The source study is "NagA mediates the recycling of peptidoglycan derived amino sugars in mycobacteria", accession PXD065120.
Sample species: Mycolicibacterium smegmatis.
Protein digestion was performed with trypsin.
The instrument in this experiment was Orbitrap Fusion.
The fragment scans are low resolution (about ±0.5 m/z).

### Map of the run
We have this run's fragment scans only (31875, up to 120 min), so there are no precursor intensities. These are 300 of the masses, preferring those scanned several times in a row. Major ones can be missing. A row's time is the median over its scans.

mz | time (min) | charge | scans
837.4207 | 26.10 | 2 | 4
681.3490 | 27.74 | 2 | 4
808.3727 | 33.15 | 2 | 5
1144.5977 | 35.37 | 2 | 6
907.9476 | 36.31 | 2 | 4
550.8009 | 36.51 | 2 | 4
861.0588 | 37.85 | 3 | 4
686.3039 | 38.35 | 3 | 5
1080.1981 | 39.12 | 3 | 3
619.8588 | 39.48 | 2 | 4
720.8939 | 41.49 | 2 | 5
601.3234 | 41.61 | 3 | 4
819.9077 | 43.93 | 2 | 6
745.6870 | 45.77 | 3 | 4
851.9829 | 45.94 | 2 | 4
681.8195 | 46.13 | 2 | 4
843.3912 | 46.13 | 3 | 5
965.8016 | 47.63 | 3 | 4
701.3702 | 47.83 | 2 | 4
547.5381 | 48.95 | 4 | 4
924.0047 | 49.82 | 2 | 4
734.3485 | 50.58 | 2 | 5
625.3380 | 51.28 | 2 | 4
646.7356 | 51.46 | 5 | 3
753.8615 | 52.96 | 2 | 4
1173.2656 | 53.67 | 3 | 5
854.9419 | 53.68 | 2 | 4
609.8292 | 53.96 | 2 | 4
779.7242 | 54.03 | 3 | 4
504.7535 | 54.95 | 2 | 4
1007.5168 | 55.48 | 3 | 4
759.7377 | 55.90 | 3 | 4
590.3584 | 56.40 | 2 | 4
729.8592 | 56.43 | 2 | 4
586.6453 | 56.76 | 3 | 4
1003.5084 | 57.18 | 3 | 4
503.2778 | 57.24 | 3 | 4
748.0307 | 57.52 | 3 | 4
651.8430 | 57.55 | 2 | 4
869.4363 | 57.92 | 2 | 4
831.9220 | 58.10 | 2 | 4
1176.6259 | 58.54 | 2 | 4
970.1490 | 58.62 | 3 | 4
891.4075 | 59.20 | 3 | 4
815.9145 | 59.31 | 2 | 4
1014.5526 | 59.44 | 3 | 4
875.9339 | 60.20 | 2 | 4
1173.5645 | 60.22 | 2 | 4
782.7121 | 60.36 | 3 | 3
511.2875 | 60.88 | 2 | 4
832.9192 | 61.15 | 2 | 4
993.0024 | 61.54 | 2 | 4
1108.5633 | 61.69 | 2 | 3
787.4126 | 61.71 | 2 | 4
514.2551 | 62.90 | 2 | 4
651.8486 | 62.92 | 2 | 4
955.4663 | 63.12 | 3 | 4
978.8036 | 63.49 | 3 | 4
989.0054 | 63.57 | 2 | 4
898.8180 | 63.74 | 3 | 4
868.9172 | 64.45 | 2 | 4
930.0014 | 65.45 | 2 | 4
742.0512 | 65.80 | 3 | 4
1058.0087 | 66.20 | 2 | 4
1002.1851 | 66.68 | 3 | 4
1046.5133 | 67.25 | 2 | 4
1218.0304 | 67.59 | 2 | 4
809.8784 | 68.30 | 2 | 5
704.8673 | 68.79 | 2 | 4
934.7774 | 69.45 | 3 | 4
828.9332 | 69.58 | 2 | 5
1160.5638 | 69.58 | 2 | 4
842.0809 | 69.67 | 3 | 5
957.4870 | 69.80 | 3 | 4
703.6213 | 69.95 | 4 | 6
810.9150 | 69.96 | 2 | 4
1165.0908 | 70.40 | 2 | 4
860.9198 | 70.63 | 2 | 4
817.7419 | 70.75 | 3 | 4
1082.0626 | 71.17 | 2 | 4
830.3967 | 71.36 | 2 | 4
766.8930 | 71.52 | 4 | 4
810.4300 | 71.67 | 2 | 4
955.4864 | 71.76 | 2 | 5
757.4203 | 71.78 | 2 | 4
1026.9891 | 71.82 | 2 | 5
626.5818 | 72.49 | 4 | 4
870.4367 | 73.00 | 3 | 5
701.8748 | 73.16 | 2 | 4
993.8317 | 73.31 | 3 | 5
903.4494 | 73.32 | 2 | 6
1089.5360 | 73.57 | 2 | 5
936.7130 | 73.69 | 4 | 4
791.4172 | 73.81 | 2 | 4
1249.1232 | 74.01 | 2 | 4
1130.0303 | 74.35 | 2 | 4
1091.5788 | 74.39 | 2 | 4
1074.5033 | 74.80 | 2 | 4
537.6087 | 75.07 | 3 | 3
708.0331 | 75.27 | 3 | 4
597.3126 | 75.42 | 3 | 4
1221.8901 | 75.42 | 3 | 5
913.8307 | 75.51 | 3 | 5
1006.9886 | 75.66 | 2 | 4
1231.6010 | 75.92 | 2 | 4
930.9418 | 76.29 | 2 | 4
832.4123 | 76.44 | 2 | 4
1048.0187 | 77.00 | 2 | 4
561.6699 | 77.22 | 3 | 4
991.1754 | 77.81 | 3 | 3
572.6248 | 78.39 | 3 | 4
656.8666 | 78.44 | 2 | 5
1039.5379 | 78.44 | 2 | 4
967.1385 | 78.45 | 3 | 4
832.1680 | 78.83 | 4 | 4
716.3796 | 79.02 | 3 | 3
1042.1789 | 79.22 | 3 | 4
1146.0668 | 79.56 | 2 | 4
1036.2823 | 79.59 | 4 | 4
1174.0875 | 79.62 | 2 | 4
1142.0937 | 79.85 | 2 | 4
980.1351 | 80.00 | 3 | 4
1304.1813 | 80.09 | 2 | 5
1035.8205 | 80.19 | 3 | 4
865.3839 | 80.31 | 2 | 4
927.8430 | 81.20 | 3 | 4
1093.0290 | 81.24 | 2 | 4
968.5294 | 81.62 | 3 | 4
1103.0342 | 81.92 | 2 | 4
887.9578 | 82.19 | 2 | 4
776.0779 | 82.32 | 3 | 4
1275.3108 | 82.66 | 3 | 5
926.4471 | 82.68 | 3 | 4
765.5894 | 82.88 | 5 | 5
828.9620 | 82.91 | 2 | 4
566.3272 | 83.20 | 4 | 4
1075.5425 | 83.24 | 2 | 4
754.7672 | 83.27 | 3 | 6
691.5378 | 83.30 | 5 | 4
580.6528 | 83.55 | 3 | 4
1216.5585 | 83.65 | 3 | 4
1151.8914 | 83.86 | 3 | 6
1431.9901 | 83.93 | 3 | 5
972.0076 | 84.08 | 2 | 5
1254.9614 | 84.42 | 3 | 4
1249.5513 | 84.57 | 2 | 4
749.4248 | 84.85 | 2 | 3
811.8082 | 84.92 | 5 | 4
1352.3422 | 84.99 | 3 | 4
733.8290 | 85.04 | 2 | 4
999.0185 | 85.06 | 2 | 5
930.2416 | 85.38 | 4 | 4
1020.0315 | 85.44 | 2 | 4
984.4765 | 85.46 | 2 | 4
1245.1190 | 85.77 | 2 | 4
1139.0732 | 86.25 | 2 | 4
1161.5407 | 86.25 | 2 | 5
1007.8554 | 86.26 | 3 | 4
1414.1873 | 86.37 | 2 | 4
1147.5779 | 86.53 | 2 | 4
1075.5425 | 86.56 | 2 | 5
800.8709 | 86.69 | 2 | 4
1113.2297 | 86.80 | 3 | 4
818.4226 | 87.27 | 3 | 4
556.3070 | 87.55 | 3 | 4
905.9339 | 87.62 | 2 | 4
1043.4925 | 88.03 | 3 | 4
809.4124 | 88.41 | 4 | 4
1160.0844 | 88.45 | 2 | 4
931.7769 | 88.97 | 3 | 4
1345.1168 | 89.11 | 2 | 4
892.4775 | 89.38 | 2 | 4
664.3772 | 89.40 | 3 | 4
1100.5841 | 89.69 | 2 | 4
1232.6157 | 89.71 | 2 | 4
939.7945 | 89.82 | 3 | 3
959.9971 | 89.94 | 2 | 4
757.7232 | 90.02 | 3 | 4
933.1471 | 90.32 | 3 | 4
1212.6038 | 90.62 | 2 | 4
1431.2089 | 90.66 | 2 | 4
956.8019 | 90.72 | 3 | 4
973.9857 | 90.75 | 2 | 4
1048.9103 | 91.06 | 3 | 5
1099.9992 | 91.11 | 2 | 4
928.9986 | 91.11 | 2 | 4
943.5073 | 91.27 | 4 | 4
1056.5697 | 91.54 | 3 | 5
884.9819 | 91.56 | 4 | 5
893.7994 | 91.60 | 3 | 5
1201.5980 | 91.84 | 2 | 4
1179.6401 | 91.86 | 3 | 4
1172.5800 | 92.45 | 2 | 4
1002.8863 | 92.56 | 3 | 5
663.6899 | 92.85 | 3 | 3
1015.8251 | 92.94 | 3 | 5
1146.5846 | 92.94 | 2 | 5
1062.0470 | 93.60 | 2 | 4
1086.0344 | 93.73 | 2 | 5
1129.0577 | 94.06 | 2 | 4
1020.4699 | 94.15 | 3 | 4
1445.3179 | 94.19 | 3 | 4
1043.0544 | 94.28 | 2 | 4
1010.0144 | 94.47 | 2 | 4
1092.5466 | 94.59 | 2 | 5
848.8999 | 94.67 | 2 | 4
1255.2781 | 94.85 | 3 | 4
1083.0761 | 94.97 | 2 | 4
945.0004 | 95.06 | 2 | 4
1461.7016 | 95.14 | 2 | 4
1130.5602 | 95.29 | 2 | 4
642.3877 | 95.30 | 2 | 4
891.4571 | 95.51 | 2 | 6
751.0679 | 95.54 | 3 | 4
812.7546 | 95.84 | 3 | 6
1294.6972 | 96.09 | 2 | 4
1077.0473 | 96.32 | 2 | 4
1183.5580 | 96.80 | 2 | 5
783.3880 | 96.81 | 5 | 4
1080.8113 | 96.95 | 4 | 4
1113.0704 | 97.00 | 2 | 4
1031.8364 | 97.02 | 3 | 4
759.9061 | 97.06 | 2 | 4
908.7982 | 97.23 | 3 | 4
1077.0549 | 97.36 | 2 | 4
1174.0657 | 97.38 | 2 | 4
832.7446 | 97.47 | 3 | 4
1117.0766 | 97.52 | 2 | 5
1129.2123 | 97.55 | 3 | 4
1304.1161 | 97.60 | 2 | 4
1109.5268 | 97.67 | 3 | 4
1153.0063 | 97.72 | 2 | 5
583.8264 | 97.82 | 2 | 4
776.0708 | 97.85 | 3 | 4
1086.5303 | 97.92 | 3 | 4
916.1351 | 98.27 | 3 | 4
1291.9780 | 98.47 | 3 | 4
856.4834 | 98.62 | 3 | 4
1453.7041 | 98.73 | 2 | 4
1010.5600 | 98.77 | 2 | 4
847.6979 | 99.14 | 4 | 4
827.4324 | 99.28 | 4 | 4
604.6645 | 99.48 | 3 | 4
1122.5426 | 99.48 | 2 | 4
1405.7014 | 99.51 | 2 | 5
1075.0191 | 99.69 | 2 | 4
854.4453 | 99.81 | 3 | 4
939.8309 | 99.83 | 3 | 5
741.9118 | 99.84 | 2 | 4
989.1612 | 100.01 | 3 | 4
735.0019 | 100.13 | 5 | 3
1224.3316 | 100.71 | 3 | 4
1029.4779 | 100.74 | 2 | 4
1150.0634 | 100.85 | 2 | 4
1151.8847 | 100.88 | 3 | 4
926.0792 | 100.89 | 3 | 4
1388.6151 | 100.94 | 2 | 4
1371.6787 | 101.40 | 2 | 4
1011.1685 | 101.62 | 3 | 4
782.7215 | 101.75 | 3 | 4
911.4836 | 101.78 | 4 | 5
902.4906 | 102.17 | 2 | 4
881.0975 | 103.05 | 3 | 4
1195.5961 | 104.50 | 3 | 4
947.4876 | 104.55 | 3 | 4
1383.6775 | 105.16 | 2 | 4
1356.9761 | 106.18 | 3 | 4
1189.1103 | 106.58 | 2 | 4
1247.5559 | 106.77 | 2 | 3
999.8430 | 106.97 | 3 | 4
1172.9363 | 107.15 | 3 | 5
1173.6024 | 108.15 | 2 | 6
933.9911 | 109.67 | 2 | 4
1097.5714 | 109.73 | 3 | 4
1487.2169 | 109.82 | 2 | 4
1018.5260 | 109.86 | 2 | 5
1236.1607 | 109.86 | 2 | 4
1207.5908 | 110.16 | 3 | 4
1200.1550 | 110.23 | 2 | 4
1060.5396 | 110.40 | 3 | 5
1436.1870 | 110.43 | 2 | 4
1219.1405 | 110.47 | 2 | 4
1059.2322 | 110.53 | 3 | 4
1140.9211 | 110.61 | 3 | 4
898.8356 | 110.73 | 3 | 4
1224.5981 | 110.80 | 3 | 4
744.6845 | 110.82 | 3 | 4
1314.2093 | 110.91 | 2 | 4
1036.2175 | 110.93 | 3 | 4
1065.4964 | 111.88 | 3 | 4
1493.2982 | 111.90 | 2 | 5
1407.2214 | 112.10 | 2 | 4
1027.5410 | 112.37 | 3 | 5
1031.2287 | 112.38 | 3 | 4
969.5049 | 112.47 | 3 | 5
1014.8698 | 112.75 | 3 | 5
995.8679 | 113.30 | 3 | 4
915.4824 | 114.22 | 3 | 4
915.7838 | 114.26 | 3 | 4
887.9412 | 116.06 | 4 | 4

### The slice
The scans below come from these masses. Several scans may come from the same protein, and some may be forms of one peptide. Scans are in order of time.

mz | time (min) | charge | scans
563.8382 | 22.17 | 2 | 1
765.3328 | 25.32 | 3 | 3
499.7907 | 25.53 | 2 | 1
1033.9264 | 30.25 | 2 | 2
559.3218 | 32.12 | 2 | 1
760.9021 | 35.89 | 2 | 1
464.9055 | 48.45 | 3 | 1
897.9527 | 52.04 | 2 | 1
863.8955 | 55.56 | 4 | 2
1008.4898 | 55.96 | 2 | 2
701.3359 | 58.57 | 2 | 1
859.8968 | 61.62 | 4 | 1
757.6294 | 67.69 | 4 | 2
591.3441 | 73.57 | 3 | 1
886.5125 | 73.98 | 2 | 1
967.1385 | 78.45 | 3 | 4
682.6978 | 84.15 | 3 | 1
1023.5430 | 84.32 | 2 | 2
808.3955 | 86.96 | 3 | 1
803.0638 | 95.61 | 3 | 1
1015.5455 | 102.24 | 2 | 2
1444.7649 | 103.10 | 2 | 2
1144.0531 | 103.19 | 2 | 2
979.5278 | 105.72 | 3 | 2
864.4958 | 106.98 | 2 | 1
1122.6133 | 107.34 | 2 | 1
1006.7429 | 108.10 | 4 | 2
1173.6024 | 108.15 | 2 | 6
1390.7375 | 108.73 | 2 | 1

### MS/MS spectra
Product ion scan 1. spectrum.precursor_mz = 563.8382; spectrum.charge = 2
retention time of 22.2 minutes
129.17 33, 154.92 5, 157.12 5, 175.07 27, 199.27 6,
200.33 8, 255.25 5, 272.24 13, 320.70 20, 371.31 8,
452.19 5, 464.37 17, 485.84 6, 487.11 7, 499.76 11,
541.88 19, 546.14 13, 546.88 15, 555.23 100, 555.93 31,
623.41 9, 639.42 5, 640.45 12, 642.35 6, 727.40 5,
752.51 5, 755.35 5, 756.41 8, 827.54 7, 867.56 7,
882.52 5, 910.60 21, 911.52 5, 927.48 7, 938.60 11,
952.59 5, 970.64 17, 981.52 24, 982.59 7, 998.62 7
Candidates, best first:
* KAGTEIRVPR (confidence 99%)
From: Fatty acid synthase (MSMEI_4637, I7GCU8)
What each peak is: 555.23 (precursor-18^2), 175.07 (y1), 981.52 (y9-17), 910.60 (y8-17), 320.70 (y5^2), 464.37 (y8^2), 272.24 (y2), 640.45 (y5), 499.76 (y9^2), 623.41 (y5-17), 200.33 (b2), 371.31 (y3), 756.41 (b7), 998.62 (y9), 982.59 (y9-17+i), 927.48 (y8), 827.54 (a8), 255.25 (y2-17), 952.59 (b9), 157.12 (y1-18), 911.52 (y8-17+i), 752.51 (y6-17)

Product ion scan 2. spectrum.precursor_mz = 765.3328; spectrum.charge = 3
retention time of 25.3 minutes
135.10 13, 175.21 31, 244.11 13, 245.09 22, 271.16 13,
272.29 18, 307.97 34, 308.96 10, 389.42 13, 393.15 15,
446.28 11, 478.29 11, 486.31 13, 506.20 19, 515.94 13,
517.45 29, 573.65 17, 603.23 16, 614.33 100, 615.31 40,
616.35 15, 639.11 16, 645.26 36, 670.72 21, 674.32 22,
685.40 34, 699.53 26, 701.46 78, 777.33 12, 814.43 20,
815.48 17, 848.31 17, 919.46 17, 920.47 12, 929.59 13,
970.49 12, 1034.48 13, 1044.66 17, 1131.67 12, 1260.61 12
Candidates, best first:
* AREEM(ox)SGAADESDDEAPAGTIR (confidence 99%)
From: Fatty acid synthase (MSMEI_4637, I7GCU8)
What each peak is: 614.33 (y6), 615.31 (y6+i), 307.97 (y6^2), 685.40 (y7), 175.21 (y1), 517.45 (y5), 674.32 (b13-18^2), 814.43 (y8), 919.46 (b9), 848.31 (b8), 1044.66 (y10), 486.31 (b4), 389.42 (y3 or b7^2), 244.11 (b4^2), 271.16 (y2-17), 929.59 (y9), 1034.48 (b10), 920.47 (b9+i), 1131.67 (y11), 777.33 (b7), 1260.61 (y12), 446.28 (y4)

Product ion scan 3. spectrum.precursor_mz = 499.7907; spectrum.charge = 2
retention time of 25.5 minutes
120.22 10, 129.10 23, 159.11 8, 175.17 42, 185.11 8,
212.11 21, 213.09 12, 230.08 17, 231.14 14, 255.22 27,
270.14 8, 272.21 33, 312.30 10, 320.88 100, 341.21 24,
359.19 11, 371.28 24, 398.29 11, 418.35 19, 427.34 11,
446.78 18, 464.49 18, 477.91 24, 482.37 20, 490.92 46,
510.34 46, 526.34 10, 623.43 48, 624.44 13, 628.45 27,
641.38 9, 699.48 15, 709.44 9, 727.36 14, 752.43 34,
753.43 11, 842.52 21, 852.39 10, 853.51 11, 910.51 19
Relative to scan 1, this peptide measures about 128.10 Da lighter. Shared peaks include scan 1's y1, y2, y3, y5^2 and y8^2. Moved by the same mass: scan 1's b7 to 628.45 (b6 here).
Candidates, best first:
* AGTEIRVPR (confidence 99%)
From: Fatty acid synthase (MSMEI_4637, I7GCU8)
What each peak is: 320.88 (y5^2), 623.43 (y5-17), 510.34 (y4-17), 490.92 (precursor-18^2), 175.17 (y1), 752.43 (y6-17), 272.21 (y2), 628.45 (b6), 255.22 (y2-17), 341.21 (b4-18), 371.28 (y3), 129.10 (b2), 212.11 (b3-18), 910.51 (y8-17), 464.49 (y8^2), 230.08 (b3), 699.48 (a7), 727.36 (b7), 624.44 (y5-17+i), 853.51 (y7-17), 753.43 (y6-17+i), 359.19 (b4), 709.44 (b7-18)

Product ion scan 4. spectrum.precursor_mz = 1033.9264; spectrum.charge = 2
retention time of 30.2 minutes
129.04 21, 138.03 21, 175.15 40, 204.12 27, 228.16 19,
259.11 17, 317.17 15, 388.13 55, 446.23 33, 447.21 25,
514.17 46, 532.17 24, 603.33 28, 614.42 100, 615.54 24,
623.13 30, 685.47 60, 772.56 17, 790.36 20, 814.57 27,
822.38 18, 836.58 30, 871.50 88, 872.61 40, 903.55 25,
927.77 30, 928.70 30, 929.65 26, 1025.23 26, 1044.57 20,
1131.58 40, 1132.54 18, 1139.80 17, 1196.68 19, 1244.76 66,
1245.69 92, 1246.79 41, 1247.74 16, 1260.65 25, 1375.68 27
Relative to scan 2, the neutral mass is about 227.14 Da lighter. Recurring here: scan 2's y1, y4, y6, y7, y8, y10, y11 and y12. Moved by the same mass: scan 2's b4 to 259.11 (b2 here).
Candidates, best first:
* EEM(ox)SGAADESDDEAPAGTIR (confidence 99%)
From: Fatty acid synthase (MSMEI_4637, I7GCU8)
What each peak is: 614.42 (y6), 685.47 (y7), 388.13 (b3-18), 1131.58 (y11), 175.15 (y1), 446.23 (y4), 603.33 (b6-18), 1375.68 (y13), 814.57 (y8), 1025.23 (precursor-18^2), 1260.65 (y12), 615.54 (y6+i), 532.17 (b5-18), 1044.57 (y10), 790.36 (b8-17), 1132.54 (y11+i), 822.38 (y17-18^2), 259.11 (b2)

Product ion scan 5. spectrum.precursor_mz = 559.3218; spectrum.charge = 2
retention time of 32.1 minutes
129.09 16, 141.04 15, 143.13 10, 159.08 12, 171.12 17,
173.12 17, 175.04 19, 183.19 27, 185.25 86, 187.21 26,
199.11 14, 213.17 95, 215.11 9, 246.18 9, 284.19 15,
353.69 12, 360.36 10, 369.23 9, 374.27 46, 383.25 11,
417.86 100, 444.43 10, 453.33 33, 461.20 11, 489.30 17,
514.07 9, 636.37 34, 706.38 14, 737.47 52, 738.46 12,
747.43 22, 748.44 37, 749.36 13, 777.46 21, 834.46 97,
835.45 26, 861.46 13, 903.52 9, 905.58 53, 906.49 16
Candidates, best first:
* LVAPTFDARK (confidence 99%)
From: Fatty acid synthase (MSMEI_4637, I7GCU8)
What each peak is: 417.86 (y7^2), 834.46 (y7), 213.17 (b2), 185.25 (a2), 905.58 (y8), 737.47 (y6), 374.27 (y3), 636.37 (y5), 453.33 (y8^2), 835.45 (y7+i), 489.30 (y4), 906.49 (y8+i), 129.09 (y1-18), 284.19 (b3), 738.46 (y6+i), 444.43 (y8-18^2), 369.23 (y6^2)

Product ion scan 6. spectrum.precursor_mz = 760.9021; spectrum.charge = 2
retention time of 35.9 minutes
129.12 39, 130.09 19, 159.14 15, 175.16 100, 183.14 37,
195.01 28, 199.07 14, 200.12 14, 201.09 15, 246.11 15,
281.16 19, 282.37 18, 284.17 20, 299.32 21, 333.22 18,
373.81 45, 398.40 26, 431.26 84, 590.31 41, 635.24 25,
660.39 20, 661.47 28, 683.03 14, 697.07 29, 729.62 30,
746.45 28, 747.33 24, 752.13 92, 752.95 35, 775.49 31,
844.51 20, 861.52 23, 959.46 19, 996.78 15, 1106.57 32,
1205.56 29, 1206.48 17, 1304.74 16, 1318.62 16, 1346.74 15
Candidates, best first:
* KAVVFDDRWASAR (confidence 99%)
From: Fatty acid synthase (MSMEI_4637, I7GCU8)
What each peak is: 175.16 (y1), 752.13 (precursor-18^2), 431.26 (y7^2), 373.81 (y6^2), 590.31 (y5), 183.14 (b2-17), 1106.57 (y9-17), 775.49 (b7), 1205.56 (y10-17), 697.07 (y12^2), 746.45 (y6), 661.47 (y11^2), 398.40 (b4), 861.52 (y7), 299.32 (b3), 844.51 (y7-17), 660.39 (b6), 281.16 (b3-18), 959.46 (y8-17), 333.22 (y3), 1206.48 (y10-17+i), 1304.74 (y11-17), 159.14 (imm. W), 1346.74 (b12), 246.11 (y2)

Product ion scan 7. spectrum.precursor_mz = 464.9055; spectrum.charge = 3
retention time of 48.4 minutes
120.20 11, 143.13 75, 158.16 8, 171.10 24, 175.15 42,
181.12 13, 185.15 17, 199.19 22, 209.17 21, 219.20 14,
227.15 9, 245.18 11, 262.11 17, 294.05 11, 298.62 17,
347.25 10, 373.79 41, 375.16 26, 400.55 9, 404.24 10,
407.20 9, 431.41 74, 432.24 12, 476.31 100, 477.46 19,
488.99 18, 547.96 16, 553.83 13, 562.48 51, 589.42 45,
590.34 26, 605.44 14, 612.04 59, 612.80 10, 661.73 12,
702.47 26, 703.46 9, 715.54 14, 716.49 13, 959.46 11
Relative to scan 6, this peptide measures about 128.09 Da lighter. Recurring here: scan 6's y1, y6^2, y7^2 and y11^2. Moved by the same mass: that scan's b3 to 171.10 (b2 here).
Candidates, best first:
* AVVFDDRWASAR (confidence 98%)
From: Fatty acid synthase (MSMEI_4637, I7GCU8)
What each peak is: 143.13 (a2), 431.41 (y7^2), 612.04 (y10^2), 562.48 (y9^2), 175.15 (y1), 373.79 (y6^2), 171.10 (b2), 488.99 (y8^2), 661.73 (y11^2), 959.46 (y8-17), 120.20 (imm. F), 404.24 (y4), 158.16 (y1-17)

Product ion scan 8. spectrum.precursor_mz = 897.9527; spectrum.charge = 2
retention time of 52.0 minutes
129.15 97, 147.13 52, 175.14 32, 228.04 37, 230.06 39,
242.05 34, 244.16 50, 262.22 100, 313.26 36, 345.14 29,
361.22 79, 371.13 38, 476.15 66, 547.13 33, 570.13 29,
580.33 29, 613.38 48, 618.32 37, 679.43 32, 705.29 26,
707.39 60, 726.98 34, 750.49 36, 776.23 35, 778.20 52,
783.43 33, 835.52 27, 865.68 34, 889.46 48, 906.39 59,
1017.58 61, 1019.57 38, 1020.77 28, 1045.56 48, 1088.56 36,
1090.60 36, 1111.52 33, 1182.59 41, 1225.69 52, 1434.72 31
Candidates, best first:
* GGDLGGLHAGALASAADVDK (confidence 99%)
From: Fatty acid synthase (MSMEI_4637, I7GCU8)
What each peak is: 262.22 (y2), 129.15 (y1-18), 361.22 (y3), 476.15 (y4), 1017.58 (y11), 707.39 (b8), 906.39 (b11), 147.13 (y1), 1225.69 (y13), 613.38 (y13^2), 230.06 (b3), 1019.57 (b12), 618.32 (y6), 1088.56 (y12), 1090.60 (b13), 726.98 (y16^2), 783.43 (y17^2), 1434.72 (b17), 570.13 (b7), 580.33 (b14-18^2), 1020.77 (b12+i), 835.52 (b10), 705.29 (y7)

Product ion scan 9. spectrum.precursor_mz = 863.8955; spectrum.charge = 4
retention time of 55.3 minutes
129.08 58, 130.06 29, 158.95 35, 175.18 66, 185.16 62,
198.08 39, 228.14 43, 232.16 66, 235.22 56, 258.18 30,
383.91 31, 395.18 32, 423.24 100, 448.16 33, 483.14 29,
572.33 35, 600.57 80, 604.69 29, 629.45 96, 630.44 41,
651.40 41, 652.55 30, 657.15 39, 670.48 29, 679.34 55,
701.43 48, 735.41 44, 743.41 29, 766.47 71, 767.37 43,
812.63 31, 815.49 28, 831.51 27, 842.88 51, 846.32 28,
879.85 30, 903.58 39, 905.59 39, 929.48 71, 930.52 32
Candidates, best first:
* WVHPSQVASTQGTGMGGM(ox)TSM(ox)QTMYHGNLLGR (confidence 25%)
* WVHPSQVASTQGTGM(ox)GGMTSM(ox)QTMYHGNLLGR (confidence 25%)
* WVHPSQVASTQGTGMGGM(ox)TSMQTM(ox)YHGNLLGR (confidence 15%)
* WVHPSQVASTQGTGM(ox)GGMTSMQTM(ox)YHGNLLGR (confidence 15%)
* something unlisted (confidence 20%)
The site of the modification is ambiguous.
From: Fatty acid synthase (MSMEI_4637, I7GCU8), if the peptide is right
What each peak is under the best match: 423.24 (b3), 629.45 (y6), 766.47 (y7), 929.48 (y8), 175.18 (y1), 232.16 (y2), 735.41 (b6), 767.37 (y7+i), 630.44 (y6+i), 905.59 (b8), 572.33 (y5), 930.52 (y8+i), 395.18 (a3), 383.91 (y7^2), 258.18 (a2)

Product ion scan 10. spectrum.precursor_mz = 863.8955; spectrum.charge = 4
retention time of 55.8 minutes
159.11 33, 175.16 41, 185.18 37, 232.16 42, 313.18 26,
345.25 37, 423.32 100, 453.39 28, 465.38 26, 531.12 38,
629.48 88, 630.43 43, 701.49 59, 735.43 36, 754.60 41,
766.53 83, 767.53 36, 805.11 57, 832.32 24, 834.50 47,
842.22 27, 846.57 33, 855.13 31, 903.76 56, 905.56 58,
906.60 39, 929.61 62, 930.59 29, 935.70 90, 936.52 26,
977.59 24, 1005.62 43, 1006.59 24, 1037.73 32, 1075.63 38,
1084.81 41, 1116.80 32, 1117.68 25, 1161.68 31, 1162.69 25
Candidates, best first:
* WVHPSQVASTQGTGM(ox)GGM(ox)TSMQTMYHGNLLGR (confidence 85%)
* WVHPSQVASTQGTGM(ox)GGMTSM(ox)QTMYHGNLLGR (confidence 10%)
The site of the modification is ambiguous.
From: Fatty acid synthase (MSMEI_4637, I7GCU8)
What each peak is under the best match: 423.32 (b3), 935.70 (y17^2), 629.48 (y6), 766.53 (y7), 929.61 (y8), 905.56 (b8), 805.11 (y14^2), 834.50 (b7), 630.43 (y6+i), 232.16 (y2), 175.16 (y1), 754.60 (y13^2), 906.60 (b8+i), 1075.63 (b10-18), 345.25 (y3), 767.53 (y7+i), 735.43 (b6), 159.11 (imm. W), 1116.80 (y21^2), 1037.73 (y19^2), 1161.68 (y10), 930.59 (y8+i), 453.39 (b8^2), 465.38 (y8^2), 1162.69 (y10+i)

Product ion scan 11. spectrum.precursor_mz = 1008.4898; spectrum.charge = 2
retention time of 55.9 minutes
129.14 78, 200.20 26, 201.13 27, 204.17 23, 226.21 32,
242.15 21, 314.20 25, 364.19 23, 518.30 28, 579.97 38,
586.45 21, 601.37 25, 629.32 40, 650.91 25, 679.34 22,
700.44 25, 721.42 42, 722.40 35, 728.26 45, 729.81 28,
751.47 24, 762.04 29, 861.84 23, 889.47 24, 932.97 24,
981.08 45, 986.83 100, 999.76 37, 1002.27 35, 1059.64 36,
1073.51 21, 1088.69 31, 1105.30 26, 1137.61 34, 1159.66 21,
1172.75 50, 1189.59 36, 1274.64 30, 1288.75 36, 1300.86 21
Candidates, best first:
* FEGTGHVVATQANWWQGK (confidence 90%)
From: Fatty acid synthase (MSMEI_4637, I7GCU8)
What each peak is: 129.14 (y1-18), 728.26 (b7), 629.32 (b6), 999.76 (precursor-18^2), 1189.59 (y10), 1288.75 (y11), 518.30 (y4), 314.20 (y3-18), 700.44 (a7), 601.37 (a6), 889.47 (y7), 204.17 (y2), 586.45 (y10-18^2)

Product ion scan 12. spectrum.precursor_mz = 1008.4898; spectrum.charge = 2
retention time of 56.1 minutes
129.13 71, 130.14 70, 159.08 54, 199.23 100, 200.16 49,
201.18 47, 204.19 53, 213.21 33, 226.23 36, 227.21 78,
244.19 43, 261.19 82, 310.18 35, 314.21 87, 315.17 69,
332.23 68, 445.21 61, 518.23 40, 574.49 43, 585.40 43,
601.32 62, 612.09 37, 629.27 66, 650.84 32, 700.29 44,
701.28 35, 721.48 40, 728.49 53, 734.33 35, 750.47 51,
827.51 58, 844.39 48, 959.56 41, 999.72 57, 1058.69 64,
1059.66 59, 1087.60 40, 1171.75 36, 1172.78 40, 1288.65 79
Same precursor as scan 11 and at about the same time. The peaks in common include scan 11's b6, b7, y2, y4 and y11.
Candidates, best first:
* FEGTGHVVATQANWWQGK (confidence 90%)
From: Fatty acid synthase (MSMEI_4637, I7GCU8)
What each peak is: 314.21 (y3-18), 1288.65 (y11), 129.13 (y1-18), 332.23 (y3), 629.27 (b6), 601.32 (a6), 827.51 (b8), 999.72 (precursor-18^2), 159.08 (imm. W), 204.19 (y2), 728.49 (b7), 518.23 (y4)

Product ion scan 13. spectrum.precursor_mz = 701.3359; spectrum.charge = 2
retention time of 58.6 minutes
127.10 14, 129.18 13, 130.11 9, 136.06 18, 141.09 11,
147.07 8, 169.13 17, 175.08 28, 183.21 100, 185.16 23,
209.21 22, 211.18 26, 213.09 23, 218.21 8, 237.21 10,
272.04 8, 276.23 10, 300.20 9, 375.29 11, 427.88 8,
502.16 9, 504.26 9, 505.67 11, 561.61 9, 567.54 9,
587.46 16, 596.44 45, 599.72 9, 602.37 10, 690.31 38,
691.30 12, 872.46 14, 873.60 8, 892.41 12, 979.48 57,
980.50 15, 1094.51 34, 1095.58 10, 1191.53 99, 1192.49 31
Candidates, best first:
* PLPDSSDWEVTR (confidence 99%)
From: Fatty acid synthase (MSMEI_4637, I7GCU8)
What each peak is: 183.21 (a2), 1191.53 (y10), 979.48 (y8), 596.44 (y10^2), 690.31 (y5), 1094.51 (y9), 1192.49 (y10+i), 175.08 (y1), 211.18 (b2), 587.46 (y10-18^2), 980.50 (y8+i), 892.41 (y7), 691.30 (y5+i), 375.29 (y3), 276.23 (y2), 1095.58 (y9+i), 504.26 (y4)

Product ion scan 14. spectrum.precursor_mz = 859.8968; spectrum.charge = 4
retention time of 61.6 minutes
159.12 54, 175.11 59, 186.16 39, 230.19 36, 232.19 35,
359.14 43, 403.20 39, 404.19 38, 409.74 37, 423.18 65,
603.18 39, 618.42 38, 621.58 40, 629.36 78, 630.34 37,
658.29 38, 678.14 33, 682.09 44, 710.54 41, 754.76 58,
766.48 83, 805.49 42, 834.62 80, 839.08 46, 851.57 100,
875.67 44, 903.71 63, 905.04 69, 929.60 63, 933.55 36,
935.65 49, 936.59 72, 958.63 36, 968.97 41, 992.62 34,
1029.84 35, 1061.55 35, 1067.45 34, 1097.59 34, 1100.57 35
Candidates, best first:
* WVHPSQVASTQGTGMGGM(ox)TSMQTMYHGNLLGR (confidence 50%)
* WVHPSQVASTQGTGMGGMTSM(ox)QTMYHGNLLGR (confidence 20%)
* WVHPSQVASTQGTGMGGMTSMQTM(ox)YHGNLLGR (confidence 15%)
* WVHPSQVASTQGTGM(ox)GGMTSMQTMYHGNLLGR (confidence 10%)
The site of the modification is ambiguous.
From: Fatty acid synthase (MSMEI_4637, I7GCU8)
What each peak is under the best match: 766.48 (y7), 629.36 (y6), 423.18 (b3), 929.60 (y8), 175.11 (y1), 159.12 (imm. W), 935.65 (y17^2), 630.34 (y6+i), 1029.84 (y19^2), 232.19 (y2), 992.62 (b9)

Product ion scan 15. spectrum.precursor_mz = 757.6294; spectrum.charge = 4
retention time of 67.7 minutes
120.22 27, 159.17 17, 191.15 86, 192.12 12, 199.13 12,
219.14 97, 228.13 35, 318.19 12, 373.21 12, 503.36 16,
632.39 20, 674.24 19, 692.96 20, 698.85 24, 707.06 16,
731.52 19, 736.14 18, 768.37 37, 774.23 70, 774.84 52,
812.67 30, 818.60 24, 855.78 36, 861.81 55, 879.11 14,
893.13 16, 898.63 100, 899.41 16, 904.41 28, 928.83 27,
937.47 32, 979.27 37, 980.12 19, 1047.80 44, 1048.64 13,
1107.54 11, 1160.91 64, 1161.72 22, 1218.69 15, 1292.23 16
Candidates, best first:
* AFVQFDPEHTVARPLPDSSDWEVTRK (confidence 99%)
From: Fatty acid synthase (MSMEI_4637, I7GCU8)
What each peak is: 219.14 (b2), 191.15 (a2), 774.23 (y20^3), 1160.91 (y20^2), 861.81 (y22^3), 1047.80 (y18^2), 979.27 (y17^2), 937.47 (y24^3), 812.67 (y21^3), 904.41 (y23^3), 928.83 (y16^2), 120.22 (imm. F), 818.60 (y6), 698.85 (y18^3), 632.39 (y5), 159.17 (imm. W), 503.36 (y4), 879.11 (y15^2), 318.19 (b3), 1107.54 (y9)

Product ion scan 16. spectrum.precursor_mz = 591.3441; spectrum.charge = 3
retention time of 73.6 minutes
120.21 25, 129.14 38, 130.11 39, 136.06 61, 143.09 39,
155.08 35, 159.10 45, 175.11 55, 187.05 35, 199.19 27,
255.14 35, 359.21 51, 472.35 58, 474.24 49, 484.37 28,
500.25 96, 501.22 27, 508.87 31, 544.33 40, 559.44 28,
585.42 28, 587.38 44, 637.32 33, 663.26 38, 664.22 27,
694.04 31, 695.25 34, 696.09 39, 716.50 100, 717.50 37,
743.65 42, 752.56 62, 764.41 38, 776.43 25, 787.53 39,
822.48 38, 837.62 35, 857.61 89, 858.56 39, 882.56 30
Candidates, best first:
* RLGFLEAQGGGTILLAR (confidence 99%)
From: Fatty acid synthase (MSMEI_4637, I7GCU8)
What each peak is: 716.50 (b6), 857.61 (y9), 472.35 (y4), 175.11 (y1), 359.21 (y3), 474.24 (b4), 587.38 (b5), 743.65 (y7), 858.56 (y9+i), 787.53 (b7), 129.14 (a1), 764.41 (b15^2), 717.50 (b6+i), 559.44 (a5), 484.37 (y10-18^2), 585.42 (y5), 120.21 (imm. F)

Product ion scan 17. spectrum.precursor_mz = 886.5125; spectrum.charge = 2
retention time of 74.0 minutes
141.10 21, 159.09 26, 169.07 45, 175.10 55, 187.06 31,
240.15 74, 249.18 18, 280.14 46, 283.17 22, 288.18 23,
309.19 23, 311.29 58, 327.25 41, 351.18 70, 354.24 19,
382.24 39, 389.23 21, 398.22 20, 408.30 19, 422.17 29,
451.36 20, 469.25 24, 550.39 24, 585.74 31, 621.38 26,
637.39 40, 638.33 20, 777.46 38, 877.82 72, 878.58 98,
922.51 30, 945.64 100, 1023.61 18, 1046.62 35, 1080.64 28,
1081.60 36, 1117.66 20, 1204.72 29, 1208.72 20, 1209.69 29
Candidates, best first:
* RLGFLEAQGGGTILLAR (confidence 60%)
* something unlisted (confidence 40%)
From: Fatty acid synthase (MSMEI_4637, I7GCU8), if the peptide is right
What each peak is: 877.82 (precursor-18^2), 175.10 (y1), 327.25 (b3), 309.19 (b3-18)

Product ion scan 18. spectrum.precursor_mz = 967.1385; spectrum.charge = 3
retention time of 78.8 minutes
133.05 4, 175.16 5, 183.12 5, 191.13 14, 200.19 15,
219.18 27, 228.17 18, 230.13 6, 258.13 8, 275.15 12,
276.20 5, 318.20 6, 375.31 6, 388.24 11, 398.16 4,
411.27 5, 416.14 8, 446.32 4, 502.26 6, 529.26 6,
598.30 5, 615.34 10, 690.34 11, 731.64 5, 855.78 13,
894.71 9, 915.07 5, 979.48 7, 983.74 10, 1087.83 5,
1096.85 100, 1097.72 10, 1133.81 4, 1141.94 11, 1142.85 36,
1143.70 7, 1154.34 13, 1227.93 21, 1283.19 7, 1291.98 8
Against scan 15, the neutral mass is about 128.09 Da lighter. Shared peaks include scan 15's b2 and b3. Shifted by that mass, divided by the ion's charge: that scan's y4 to 375.31 (y3 here), y6 to 690.34 (y5 here), y9 to 979.48 (y8 here), y17^2 to 915.07 (y16^2 here), y18^2 to 983.74 (y17^2 here).
Candidates, best first:
* AFVQFDPEHTVARPLPDSSDWEVTR (confidence 99%)
From: Fatty acid synthase (MSMEI_4637, I7GCU8)
What each peak is: 1096.85 (y19^2), 219.18 (b2), 1227.93 (y21^2), 191.13 (a2), 1154.34 (y20^2), 690.34 (y5), 983.74 (y17^2), 894.71 (b16-18^2 or y23^3), 1291.98 (y22^2), 258.13 (y2-18), 979.48 (y8), 375.31 (y3), 318.20 (b3), 175.16 (y1), 915.07 (y16^2), 446.32 (b4)

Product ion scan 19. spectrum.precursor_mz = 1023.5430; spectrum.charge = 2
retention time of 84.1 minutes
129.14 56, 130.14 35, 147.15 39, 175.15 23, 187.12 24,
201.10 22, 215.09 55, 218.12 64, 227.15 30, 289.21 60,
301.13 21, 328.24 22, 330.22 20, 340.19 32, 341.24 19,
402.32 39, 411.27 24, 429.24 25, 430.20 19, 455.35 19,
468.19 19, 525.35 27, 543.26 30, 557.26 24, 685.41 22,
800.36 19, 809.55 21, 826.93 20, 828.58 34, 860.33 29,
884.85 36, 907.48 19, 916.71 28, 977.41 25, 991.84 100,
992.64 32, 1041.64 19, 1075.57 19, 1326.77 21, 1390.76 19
Candidates, best first:
* VDLTGGLGDIKIDM(ox)AELAAK (confidence 99%)
From: Fatty acid synthase (MSMEI_4637, I7GCU8)
What each peak is: 218.12 (y2), 289.21 (y3), 129.14 (y1-18), 215.09 (b2), 402.32 (y4), 147.15 (y1), 828.58 (b9), 543.26 (b6), 916.71 (y18^2), 525.35 (b6-18), 429.24 (b4), 977.41 (y9), 187.12 (a2), 411.27 (b4-18), 685.41 (a8), 201.10 (y2-17), 328.24 (b3), 809.55 (y16^2), 1041.64 (a11), 468.19 (b5-18), 800.36 (a9 or y16-18^2), 907.48 (y18-18^2), 1390.76 (y13)

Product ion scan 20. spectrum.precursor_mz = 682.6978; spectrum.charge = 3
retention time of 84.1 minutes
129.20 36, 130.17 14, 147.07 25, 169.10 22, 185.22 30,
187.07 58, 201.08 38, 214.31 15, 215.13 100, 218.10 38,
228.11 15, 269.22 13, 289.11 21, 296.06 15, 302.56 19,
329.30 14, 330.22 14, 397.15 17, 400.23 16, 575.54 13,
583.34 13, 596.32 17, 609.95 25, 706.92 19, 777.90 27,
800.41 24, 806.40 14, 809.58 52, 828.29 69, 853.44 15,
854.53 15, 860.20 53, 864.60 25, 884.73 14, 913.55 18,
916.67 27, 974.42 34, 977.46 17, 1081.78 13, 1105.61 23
Same neutral mass as scan 19, in a different charge state and at about the same time. Shared peaks include that scan's b2, b9, y1, y2, y3, y9, y16^2 and y18^2.
Candidates, best first:
* VDLTGGLGDIKIDM(ox)AELAAK (confidence 99%)
From: Fatty acid synthase (MSMEI_4637, I7GCU8)
What each peak is: 215.13 (b2), 828.29 (b9), 187.07 (a2), 860.20 (y17^2), 809.58 (y16^2), 201.08 (y2-17), 218.10 (y2), 974.42 (y19^2), 916.67 (y18^2), 609.95 (y11^2), 147.07 (y1), 800.41 (a9 or y16-18^2), 1105.61 (y10), 289.11 (y3), 977.46 (y9)

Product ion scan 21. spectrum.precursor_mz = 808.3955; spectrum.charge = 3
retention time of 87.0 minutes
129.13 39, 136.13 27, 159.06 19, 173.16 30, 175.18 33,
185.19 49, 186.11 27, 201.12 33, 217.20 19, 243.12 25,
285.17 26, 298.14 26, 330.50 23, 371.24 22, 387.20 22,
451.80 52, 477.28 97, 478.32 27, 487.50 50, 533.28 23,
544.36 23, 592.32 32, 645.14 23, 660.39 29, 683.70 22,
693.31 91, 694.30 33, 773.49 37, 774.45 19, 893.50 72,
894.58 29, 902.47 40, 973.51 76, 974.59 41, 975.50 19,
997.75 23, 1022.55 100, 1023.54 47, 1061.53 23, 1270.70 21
Candidates, best first:
* M(ox)RIDQIEALDSIESITDGASSR (confidence 99%)
From: Fatty acid synthase (MSMEI_4637, I7GCU8)
What each peak is: 1022.55 (y10), 477.28 (y5), 693.31 (y7), 973.51 (b8), 893.50 (y9), 451.80 (b7^2), 487.50 (b8^2), 1023.54 (y10+i), 974.59 (b8+i), 902.47 (b7), 773.49 (b6), 694.30 (y7+i), 175.18 (y1), 592.32 (y6), 660.39 (b5), 894.58 (y9+i), 478.32 (y5+i), 645.14 (b11^2), 387.20 (b6^2), 1270.70 (b11-18), 774.45 (b6+i)

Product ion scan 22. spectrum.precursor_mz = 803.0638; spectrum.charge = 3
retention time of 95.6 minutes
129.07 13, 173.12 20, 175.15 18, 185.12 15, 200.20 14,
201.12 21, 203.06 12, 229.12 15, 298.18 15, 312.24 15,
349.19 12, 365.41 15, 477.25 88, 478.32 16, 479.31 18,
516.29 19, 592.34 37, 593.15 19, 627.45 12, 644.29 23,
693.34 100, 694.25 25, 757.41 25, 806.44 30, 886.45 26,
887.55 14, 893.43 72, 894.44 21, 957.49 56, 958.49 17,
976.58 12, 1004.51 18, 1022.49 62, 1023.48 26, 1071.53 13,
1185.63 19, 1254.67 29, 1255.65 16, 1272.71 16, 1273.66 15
Against scan 21, this peptide measures about 16.00 Da lighter. The peaks in common include that scan's y1, y5, y6, y7, y9 and y10. Shifted by that mass, divided by the ion's charge: scan 21's b5 to 644.29, b6 to 757.41, b7 to 886.45, b8 to 957.49, b8^2 to 479.31.
Candidates, best first:
* MRIDQIEALDSIESITDGASSR (confidence 99%)
From: Fatty acid synthase (MSMEI_4637, I7GCU8)
What each peak is: 693.34 (y7), 477.25 (y5), 893.43 (y9), 1022.49 (y10), 957.49 (b8), 592.34 (y6), 806.44 (y8), 1254.67 (b11-18), 1023.48 (y10+i), 886.45 (b7), 694.25 (y7+i), 757.41 (b6), 644.29 (b5), 894.44 (y9+i), 201.12 (b3^2), 1185.63 (b10), 516.29 (b4), 593.15 (y6+i), 479.31 (b8^2), 175.15 (y1), 958.49 (b8+i), 1255.65 (b11-18+i), 1272.71 (b11), 478.32 (y5+i), 1273.66 (b11+i), 887.55 (b7+i), 349.19 (y3)

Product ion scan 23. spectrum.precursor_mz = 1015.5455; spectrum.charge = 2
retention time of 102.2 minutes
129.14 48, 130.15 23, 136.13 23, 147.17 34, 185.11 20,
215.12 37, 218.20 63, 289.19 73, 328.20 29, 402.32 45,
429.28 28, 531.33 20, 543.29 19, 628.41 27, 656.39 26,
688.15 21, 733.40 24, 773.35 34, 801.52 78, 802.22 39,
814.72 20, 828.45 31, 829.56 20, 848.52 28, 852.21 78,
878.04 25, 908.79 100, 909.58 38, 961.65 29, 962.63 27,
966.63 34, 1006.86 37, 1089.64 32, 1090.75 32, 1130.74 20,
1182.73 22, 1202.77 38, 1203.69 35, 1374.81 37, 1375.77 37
Against scan 19, this peptide measures about 16.00 Da lighter. Shared peaks include that scan's b3, b4, b6, b9, y1, y2, y3 and y4. Moved by the same mass, divided by the ion's charge: that scan's y9 to 961.65, y13 to 1374.81, y16^2 to 801.52, y18^2 to 908.79.
Candidates, best first:
* VDLTGGLGDIKIDMAELAAK (confidence 99%)
From: Fatty acid synthase (MSMEI_4637, I7GCU8)
What each peak is: 908.79 (y18^2), 801.52 (y16^2), 852.21 (y17^2), 289.19 (y3), 218.20 (y2), 129.14 (y1-18), 402.32 (y4), 1202.77 (y11), 1006.86 (precursor-18^2), 1374.81 (y13), 215.12 (b2), 1375.77 (y13+i), 1203.69 (y11+i), 773.35 (y15^2), 147.17 (y1), 1089.64 (y10), 828.45 (b9), 961.65 (y9), 328.20 (b3), 848.52 (y8), 429.28 (b4), 628.41 (a7), 656.39 (b7), 733.40 (y7), 1182.73 (b12), 688.15 (y13^2), 829.56 (b9+i), 531.33 (y5), 543.29 (b6)

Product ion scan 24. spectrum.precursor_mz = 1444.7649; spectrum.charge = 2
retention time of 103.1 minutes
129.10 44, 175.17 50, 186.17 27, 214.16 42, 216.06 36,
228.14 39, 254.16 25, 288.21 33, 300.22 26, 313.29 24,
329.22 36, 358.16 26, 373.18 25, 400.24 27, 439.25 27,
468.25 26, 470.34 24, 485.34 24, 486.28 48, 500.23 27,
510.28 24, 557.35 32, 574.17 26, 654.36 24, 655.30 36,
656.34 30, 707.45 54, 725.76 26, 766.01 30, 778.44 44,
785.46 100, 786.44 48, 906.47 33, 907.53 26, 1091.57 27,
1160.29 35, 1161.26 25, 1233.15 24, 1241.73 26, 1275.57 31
Compared with scan 8, the neutral mass is about 1093.62 Da heavier. Recurring here: scan 8's b8 and b11. Moved by the same mass, divided by the ion's charge: that scan's y13^2 to 1160.29 (y25^2 here).
Candidates, best first:
* GGDLGGLHAGALASAADVDKVIDGAVAAVAAR (confidence 60%)
* something unlisted (confidence 40%)
From: Fatty acid synthase (MSMEI_4637, I7GCU8), if the peptide is right
What each peak is: 785.46 (y9), 707.45 (b8), 175.17 (y1), 786.44 (y9+i), 778.44 (b9), 228.14 (y2-18), 1160.29 (y25^2), 906.47 (b11), 439.25 (b6-18), 1091.57 (y24^2), 400.24 (b5), 300.22 (y3-17), 470.34 (y5-17)

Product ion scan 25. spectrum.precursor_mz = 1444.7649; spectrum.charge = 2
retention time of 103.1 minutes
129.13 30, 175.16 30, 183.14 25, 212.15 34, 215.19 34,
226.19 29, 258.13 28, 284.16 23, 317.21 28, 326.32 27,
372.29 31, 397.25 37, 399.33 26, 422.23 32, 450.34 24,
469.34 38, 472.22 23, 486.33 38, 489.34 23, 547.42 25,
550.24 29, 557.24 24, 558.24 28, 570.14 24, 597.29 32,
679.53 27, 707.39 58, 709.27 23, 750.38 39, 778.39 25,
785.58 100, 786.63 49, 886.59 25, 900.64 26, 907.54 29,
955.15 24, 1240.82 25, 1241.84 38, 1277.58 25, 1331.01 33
Against scan 8, the neutral mass is about 1093.62 Da heavier. The peaks in common include that scan's b7 and b8. Moved by the same mass: scan 8's y1 to 1240.82 (y13 here).
Candidates, best first:
* GGDLGGLHAGALASAADVDKVIDGAVAAVAAR (confidence 90%)
From: Fatty acid synthase (MSMEI_4637, I7GCU8)
What each peak is: 785.58 (y9), 707.39 (b8), 786.63 (y9+i), 750.38 (a9), 469.34 (y5-18), 212.15 (b3-18), 372.29 (a5), 175.16 (y1), 558.24 (y6), 317.21 (y3), 679.53 (a8), 900.64 (y10), 399.33 (y4-17), 778.39 (b9), 1240.82 (y13), 570.14 (b7)

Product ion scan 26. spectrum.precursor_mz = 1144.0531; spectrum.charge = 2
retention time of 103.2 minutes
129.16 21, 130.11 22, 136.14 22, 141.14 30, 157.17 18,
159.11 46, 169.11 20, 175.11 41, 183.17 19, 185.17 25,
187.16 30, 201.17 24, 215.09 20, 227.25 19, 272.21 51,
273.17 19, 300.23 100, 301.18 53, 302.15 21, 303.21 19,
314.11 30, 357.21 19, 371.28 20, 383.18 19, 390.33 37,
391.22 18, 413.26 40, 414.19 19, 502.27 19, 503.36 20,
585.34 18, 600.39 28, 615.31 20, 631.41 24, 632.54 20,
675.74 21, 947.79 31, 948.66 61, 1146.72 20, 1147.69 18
Candidates, best first:
* LWLAEEGDIDAQWEQLSQR (confidence 90%)
From: Fatty acid synthase (MSMEI_4637, I7GCU8)
What each peak is: 300.23 (b2), 272.21 (a2), 159.11 (imm. W), 175.11 (y1), 413.26 (b3), 390.33 (y3), 631.41 (y5), 503.36 (y4), 303.21 (y2), 157.17 (y1-18), 585.34 (a5)

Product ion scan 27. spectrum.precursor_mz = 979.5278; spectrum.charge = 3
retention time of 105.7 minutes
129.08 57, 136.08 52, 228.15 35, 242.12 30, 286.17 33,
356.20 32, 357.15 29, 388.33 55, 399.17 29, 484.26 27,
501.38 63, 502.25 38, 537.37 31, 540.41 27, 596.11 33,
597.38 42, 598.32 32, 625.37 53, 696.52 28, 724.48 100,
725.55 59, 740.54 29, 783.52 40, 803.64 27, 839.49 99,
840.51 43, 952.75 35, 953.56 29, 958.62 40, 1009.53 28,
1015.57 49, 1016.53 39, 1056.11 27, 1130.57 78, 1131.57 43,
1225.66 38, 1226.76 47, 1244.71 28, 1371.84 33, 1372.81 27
Candidates, best first:
* RNQLLVDLGSELNLGAIDGAAEADLGALK (confidence 99%)
From: Fatty acid synthase (MSMEI_4637, I7GCU8)
What each peak is: 724.48 (b6), 839.49 (b7), 1130.57 (y12), 501.38 (y5), 725.55 (b6+i), 129.08 (y1-18 or a1), 388.33 (y4), 625.37 (b5), 136.08 (b2^2), 1015.57 (y11), 840.51 (b7+i), 1131.57 (y12+i), 783.52 (b14^2), 958.62 (y10), 1016.53 (y11+i), 1225.66 (b11), 952.75 (b18-18^2 or b8), 1371.84 (y15), 242.12 (y2-18), 399.17 (b3), 1009.53 (b9), 696.52 (a6), 1372.81 (y15+i), 484.26 (y5-17 or a4)

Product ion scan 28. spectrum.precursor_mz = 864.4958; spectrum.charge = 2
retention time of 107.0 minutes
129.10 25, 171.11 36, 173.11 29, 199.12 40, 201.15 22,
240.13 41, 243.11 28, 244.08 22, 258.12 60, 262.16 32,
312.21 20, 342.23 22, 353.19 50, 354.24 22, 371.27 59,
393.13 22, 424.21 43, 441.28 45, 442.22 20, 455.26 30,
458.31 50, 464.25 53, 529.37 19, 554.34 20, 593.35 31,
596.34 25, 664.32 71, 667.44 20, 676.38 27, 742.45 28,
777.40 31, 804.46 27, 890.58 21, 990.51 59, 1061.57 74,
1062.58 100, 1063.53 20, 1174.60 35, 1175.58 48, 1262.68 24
Candidates, best first:
* VVIELLAWQFASPVR (confidence 99%)
From: Fatty acid synthase (MSMEI_4637, I7GCU8)
What each peak is: 1061.57 (y9), 371.27 (y3), 990.51 (y8), 353.19 (y3-18), 458.31 (y4), 441.28 (b4), 199.12 (b2), 171.11 (a2), 1174.60 (y10), 676.38 (y6), 804.46 (y7), 554.34 (b5), 312.21 (b3), 667.44 (b6), 529.37 (y5)

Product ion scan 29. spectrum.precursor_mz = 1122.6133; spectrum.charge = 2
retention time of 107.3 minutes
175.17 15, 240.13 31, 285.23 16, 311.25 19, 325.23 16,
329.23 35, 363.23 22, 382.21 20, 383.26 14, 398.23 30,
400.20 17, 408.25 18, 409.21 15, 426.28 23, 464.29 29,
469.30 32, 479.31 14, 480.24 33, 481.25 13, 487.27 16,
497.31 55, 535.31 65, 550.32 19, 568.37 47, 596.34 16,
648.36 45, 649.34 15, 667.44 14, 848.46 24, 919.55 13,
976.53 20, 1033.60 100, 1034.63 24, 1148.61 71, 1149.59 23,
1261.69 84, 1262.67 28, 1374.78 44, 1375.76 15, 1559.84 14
Candidates, best first:
* GSIAASVVGQLLDGGATVIATTSR (confidence 99%)
From: Fatty acid synthase (MSMEI_4637, I7GCU8)
What each peak is: 1033.60 (y11), 1261.69 (y13), 1148.61 (y12), 535.31 (y5), 568.37 (b7-18), 648.36 (y6), 1374.78 (y14), 329.23 (b4), 469.30 (b6-18), 240.13 (b3-18), 464.29 (y4), 1262.67 (y13+i), 848.46 (y8), 1034.63 (y11+i), 1149.59 (y12+i), 363.23 (y3), 382.21 (b5-18), 976.53 (y10), 311.25 (b4-18), 400.20 (b5), 487.27 (b6), 1375.76 (y14+i), 649.34 (y6+i), 175.17 (y1), 667.44 (b8-18), 1559.84 (y16), 919.55 (y9)

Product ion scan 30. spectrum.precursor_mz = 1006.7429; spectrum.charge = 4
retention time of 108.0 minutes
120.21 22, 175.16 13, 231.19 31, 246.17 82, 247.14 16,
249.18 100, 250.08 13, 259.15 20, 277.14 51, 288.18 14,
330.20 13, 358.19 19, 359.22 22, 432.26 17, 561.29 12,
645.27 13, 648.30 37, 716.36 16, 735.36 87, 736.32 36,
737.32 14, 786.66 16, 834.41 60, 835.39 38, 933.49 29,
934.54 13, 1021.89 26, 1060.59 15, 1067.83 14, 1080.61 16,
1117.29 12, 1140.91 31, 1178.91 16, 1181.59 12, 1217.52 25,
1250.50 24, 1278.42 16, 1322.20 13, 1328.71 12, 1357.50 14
Candidates, best first:
* EFVDDGAIDPDHASPLLVSVFLDKDFTFVVSSEADAR (confidence 90%)
From: Fatty acid synthase (MSMEI_4637, I7GCU8)
What each peak is: 249.18 (a2), 735.36 (y7), 246.17 (y2), 834.41 (y8), 277.14 (b2), 835.39 (y8+i), 648.30 (y6), 736.32 (y7+i), 933.49 (y9), 1021.89 (y28^3), 120.21 (imm. F), 259.15 (b2-18), 358.19 (b3-18), 432.26 (y4), 786.66 (y14^2), 716.36 (b7-18), 1080.61 (y10), 1278.42 (y23^2), 1178.91 (y33^3), 1357.50 (y25^2), 934.54 (y9+i), 645.27 (b6-18), 175.16 (y1), 1181.59 (y11), 1328.71 (y12), 561.29 (y5)

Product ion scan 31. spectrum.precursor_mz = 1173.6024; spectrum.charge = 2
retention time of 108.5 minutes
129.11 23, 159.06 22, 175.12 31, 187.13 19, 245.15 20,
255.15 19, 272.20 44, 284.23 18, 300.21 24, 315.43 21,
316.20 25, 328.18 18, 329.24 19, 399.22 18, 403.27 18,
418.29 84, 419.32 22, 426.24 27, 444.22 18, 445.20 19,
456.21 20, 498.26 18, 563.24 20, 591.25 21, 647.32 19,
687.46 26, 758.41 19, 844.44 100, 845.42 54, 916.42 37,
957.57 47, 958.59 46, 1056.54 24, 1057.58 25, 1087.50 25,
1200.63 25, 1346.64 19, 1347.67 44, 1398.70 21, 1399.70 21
Candidates, best first:
* WIETQDLLFIEEAAGGLGVER (confidence 99%)
From: Fatty acid synthase (MSMEI_4637, I7GCU8)
What each peak is: 1347.67 (y13), 272.20 (a2), 175.12 (y1), 687.46 (y7), 1087.50 (y11), 1200.63 (y12), 300.21 (b2), 758.41 (y8), 403.27 (y3)

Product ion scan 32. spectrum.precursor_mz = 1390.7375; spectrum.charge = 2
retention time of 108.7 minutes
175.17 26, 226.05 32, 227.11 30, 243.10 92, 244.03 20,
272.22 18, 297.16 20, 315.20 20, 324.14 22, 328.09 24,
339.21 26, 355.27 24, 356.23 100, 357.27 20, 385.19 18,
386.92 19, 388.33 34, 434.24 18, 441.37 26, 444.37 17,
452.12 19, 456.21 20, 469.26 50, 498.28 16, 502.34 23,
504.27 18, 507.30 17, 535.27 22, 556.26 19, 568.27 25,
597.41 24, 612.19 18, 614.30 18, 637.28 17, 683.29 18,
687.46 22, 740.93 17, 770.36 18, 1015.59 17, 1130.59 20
Compared with scan 27, this peptide measures about 156.10 Da lighter. Shared peaks include scan 27's y4, y11 and y12. Shifted by that mass: that scan's b3 to 243.10 (b2 here), b5 to 469.26 (b4 here), b6 to 568.27 (b5 here), b7 to 683.29 (b6 here).
Candidates, best first:
* NQLLVDLGSELNLGAIDGAAEADLGALK (confidence 90%)
From: Fatty acid synthase (MSMEI_4637, I7GCU8)
What each peak is: 356.23 (b3), 243.10 (b2), 469.26 (b4), 388.33 (y4), 226.05 (b2-17), 339.21 (b3-17), 441.37 (a4), 568.27 (b5), 328.09 (a3), 687.46 (y7), 1130.59 (y12), 357.27 (b3+i), 683.29 (b6), 1015.59 (y11)

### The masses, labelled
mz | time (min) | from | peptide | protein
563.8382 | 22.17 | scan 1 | KAGTEIRVPR | Fatty acid synthase (I7GCU8)
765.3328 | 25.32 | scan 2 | AREEM(ox)SGAADESDDEAPAGTIR | Fatty acid synthase (I7GCU8)
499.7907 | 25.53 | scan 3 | AGTEIRVPR | Fatty acid synthase (I7GCU8)
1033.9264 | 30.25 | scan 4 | EEM(ox)SGAADESDDEAPAGTIR | Fatty acid synthase (I7GCU8)
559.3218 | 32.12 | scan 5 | LVAPTFDARK | Fatty acid synthase (I7GCU8)
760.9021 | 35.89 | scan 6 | KAVVFDDRWASAR | Fatty acid synthase (I7GCU8)
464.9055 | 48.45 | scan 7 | AVVFDDRWASAR | Fatty acid synthase (I7GCU8)
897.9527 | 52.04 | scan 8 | GGDLGGLHAGALASAADVDK | Fatty acid synthase (I7GCU8)
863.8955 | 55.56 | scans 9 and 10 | WVHPSQVASTQGTGM(ox)GGM(ox)TSMQTMYHGNLLGR (site uncertain) | Fatty acid synthase (I7GCU8)
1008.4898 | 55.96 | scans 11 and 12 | FEGTGHVVATQANWWQGK | Fatty acid synthase (I7GCU8)
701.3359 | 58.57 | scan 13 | PLPDSSDWEVTR | Fatty acid synthase (I7GCU8)
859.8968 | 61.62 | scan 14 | WVHPSQVASTQGTGMGGM(ox)TSMQTMYHGNLLGR (site uncertain) | Fatty acid synthase (I7GCU8)
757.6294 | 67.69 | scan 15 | AFVQFDPEHTVARPLPDSSDWEVTRK | Fatty acid synthase (I7GCU8)
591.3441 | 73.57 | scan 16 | RLGFLEAQGGGTILLAR | Fatty acid synthase (I7GCU8)
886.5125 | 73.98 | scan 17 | RLGFLEAQGGGTILLAR (uncertain) | Fatty acid synthase (I7GCU8), if the peptide is right
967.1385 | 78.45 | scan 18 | AFVQFDPEHTVARPLPDSSDWEVTR | Fatty acid synthase (I7GCU8)
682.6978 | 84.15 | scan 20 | VDLTGGLGDIKIDM(ox)AELAAK | Fatty acid synthase (I7GCU8)
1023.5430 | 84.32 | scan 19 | VDLTGGLGDIKIDM(ox)AELAAK | Fatty acid synthase (I7GCU8)
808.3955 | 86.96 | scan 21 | M(ox)RIDQIEALDSIESITDGASSR | Fatty acid synthase (I7GCU8)
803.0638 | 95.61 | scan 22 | MRIDQIEALDSIESITDGASSR | Fatty acid synthase (I7GCU8)
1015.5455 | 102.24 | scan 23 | VDLTGGLGDIKIDMAELAAK | Fatty acid synthase (I7GCU8)
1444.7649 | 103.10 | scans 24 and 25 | GGDLGGLHAGALASAADVDKVIDGAVAAVAAR | Fatty acid synthase (I7GCU8)
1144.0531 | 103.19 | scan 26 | LWLAEEGDIDAQWEQLSQR | Fatty acid synthase (I7GCU8)
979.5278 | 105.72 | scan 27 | RNQLLVDLGSELNLGAIDGAAEADLGALK | Fatty acid synthase (I7GCU8)
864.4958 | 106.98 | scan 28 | VVIELLAWQFASPVR | Fatty acid synthase (I7GCU8)
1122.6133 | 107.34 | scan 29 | GSIAASVVGQLLDGGATVIATTSR | Fatty acid synthase (I7GCU8)
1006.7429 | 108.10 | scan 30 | EFVDDGAIDPDHASPLLVSVFLDKDFTFVVSSEADAR | Fatty acid synthase (I7GCU8)
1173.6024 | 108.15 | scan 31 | WIETQDLLFIEEAAGGLGVER | Fatty acid synthase (I7GCU8)
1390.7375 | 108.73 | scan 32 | NQLLVDLGSELNLGAIDGAAEADLGALK | Fatty acid synthase (I7GCU8)

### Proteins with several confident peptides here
- Scans 1, 2, 3, 4, 5, 6, 7, 8, 10, 11, 12, 13, 14, 15, 16, 18, 19, 20, 21, 22, 23, 25, 26, 27, 28, 29, 30, 31 and 32: 24 peptides of Fatty acid synthase (MSMEI_4637, I7GCU8). These scans cover residues 1664-1699, 1809-1859, 1932-1963, 2043-2064, 2070-2106, 2147-2170, 2392-2433, 2542-2613, 2672-2703 and 2808-2824 of its 3089 residues. Scans 9, 17 and 24 may belong here too.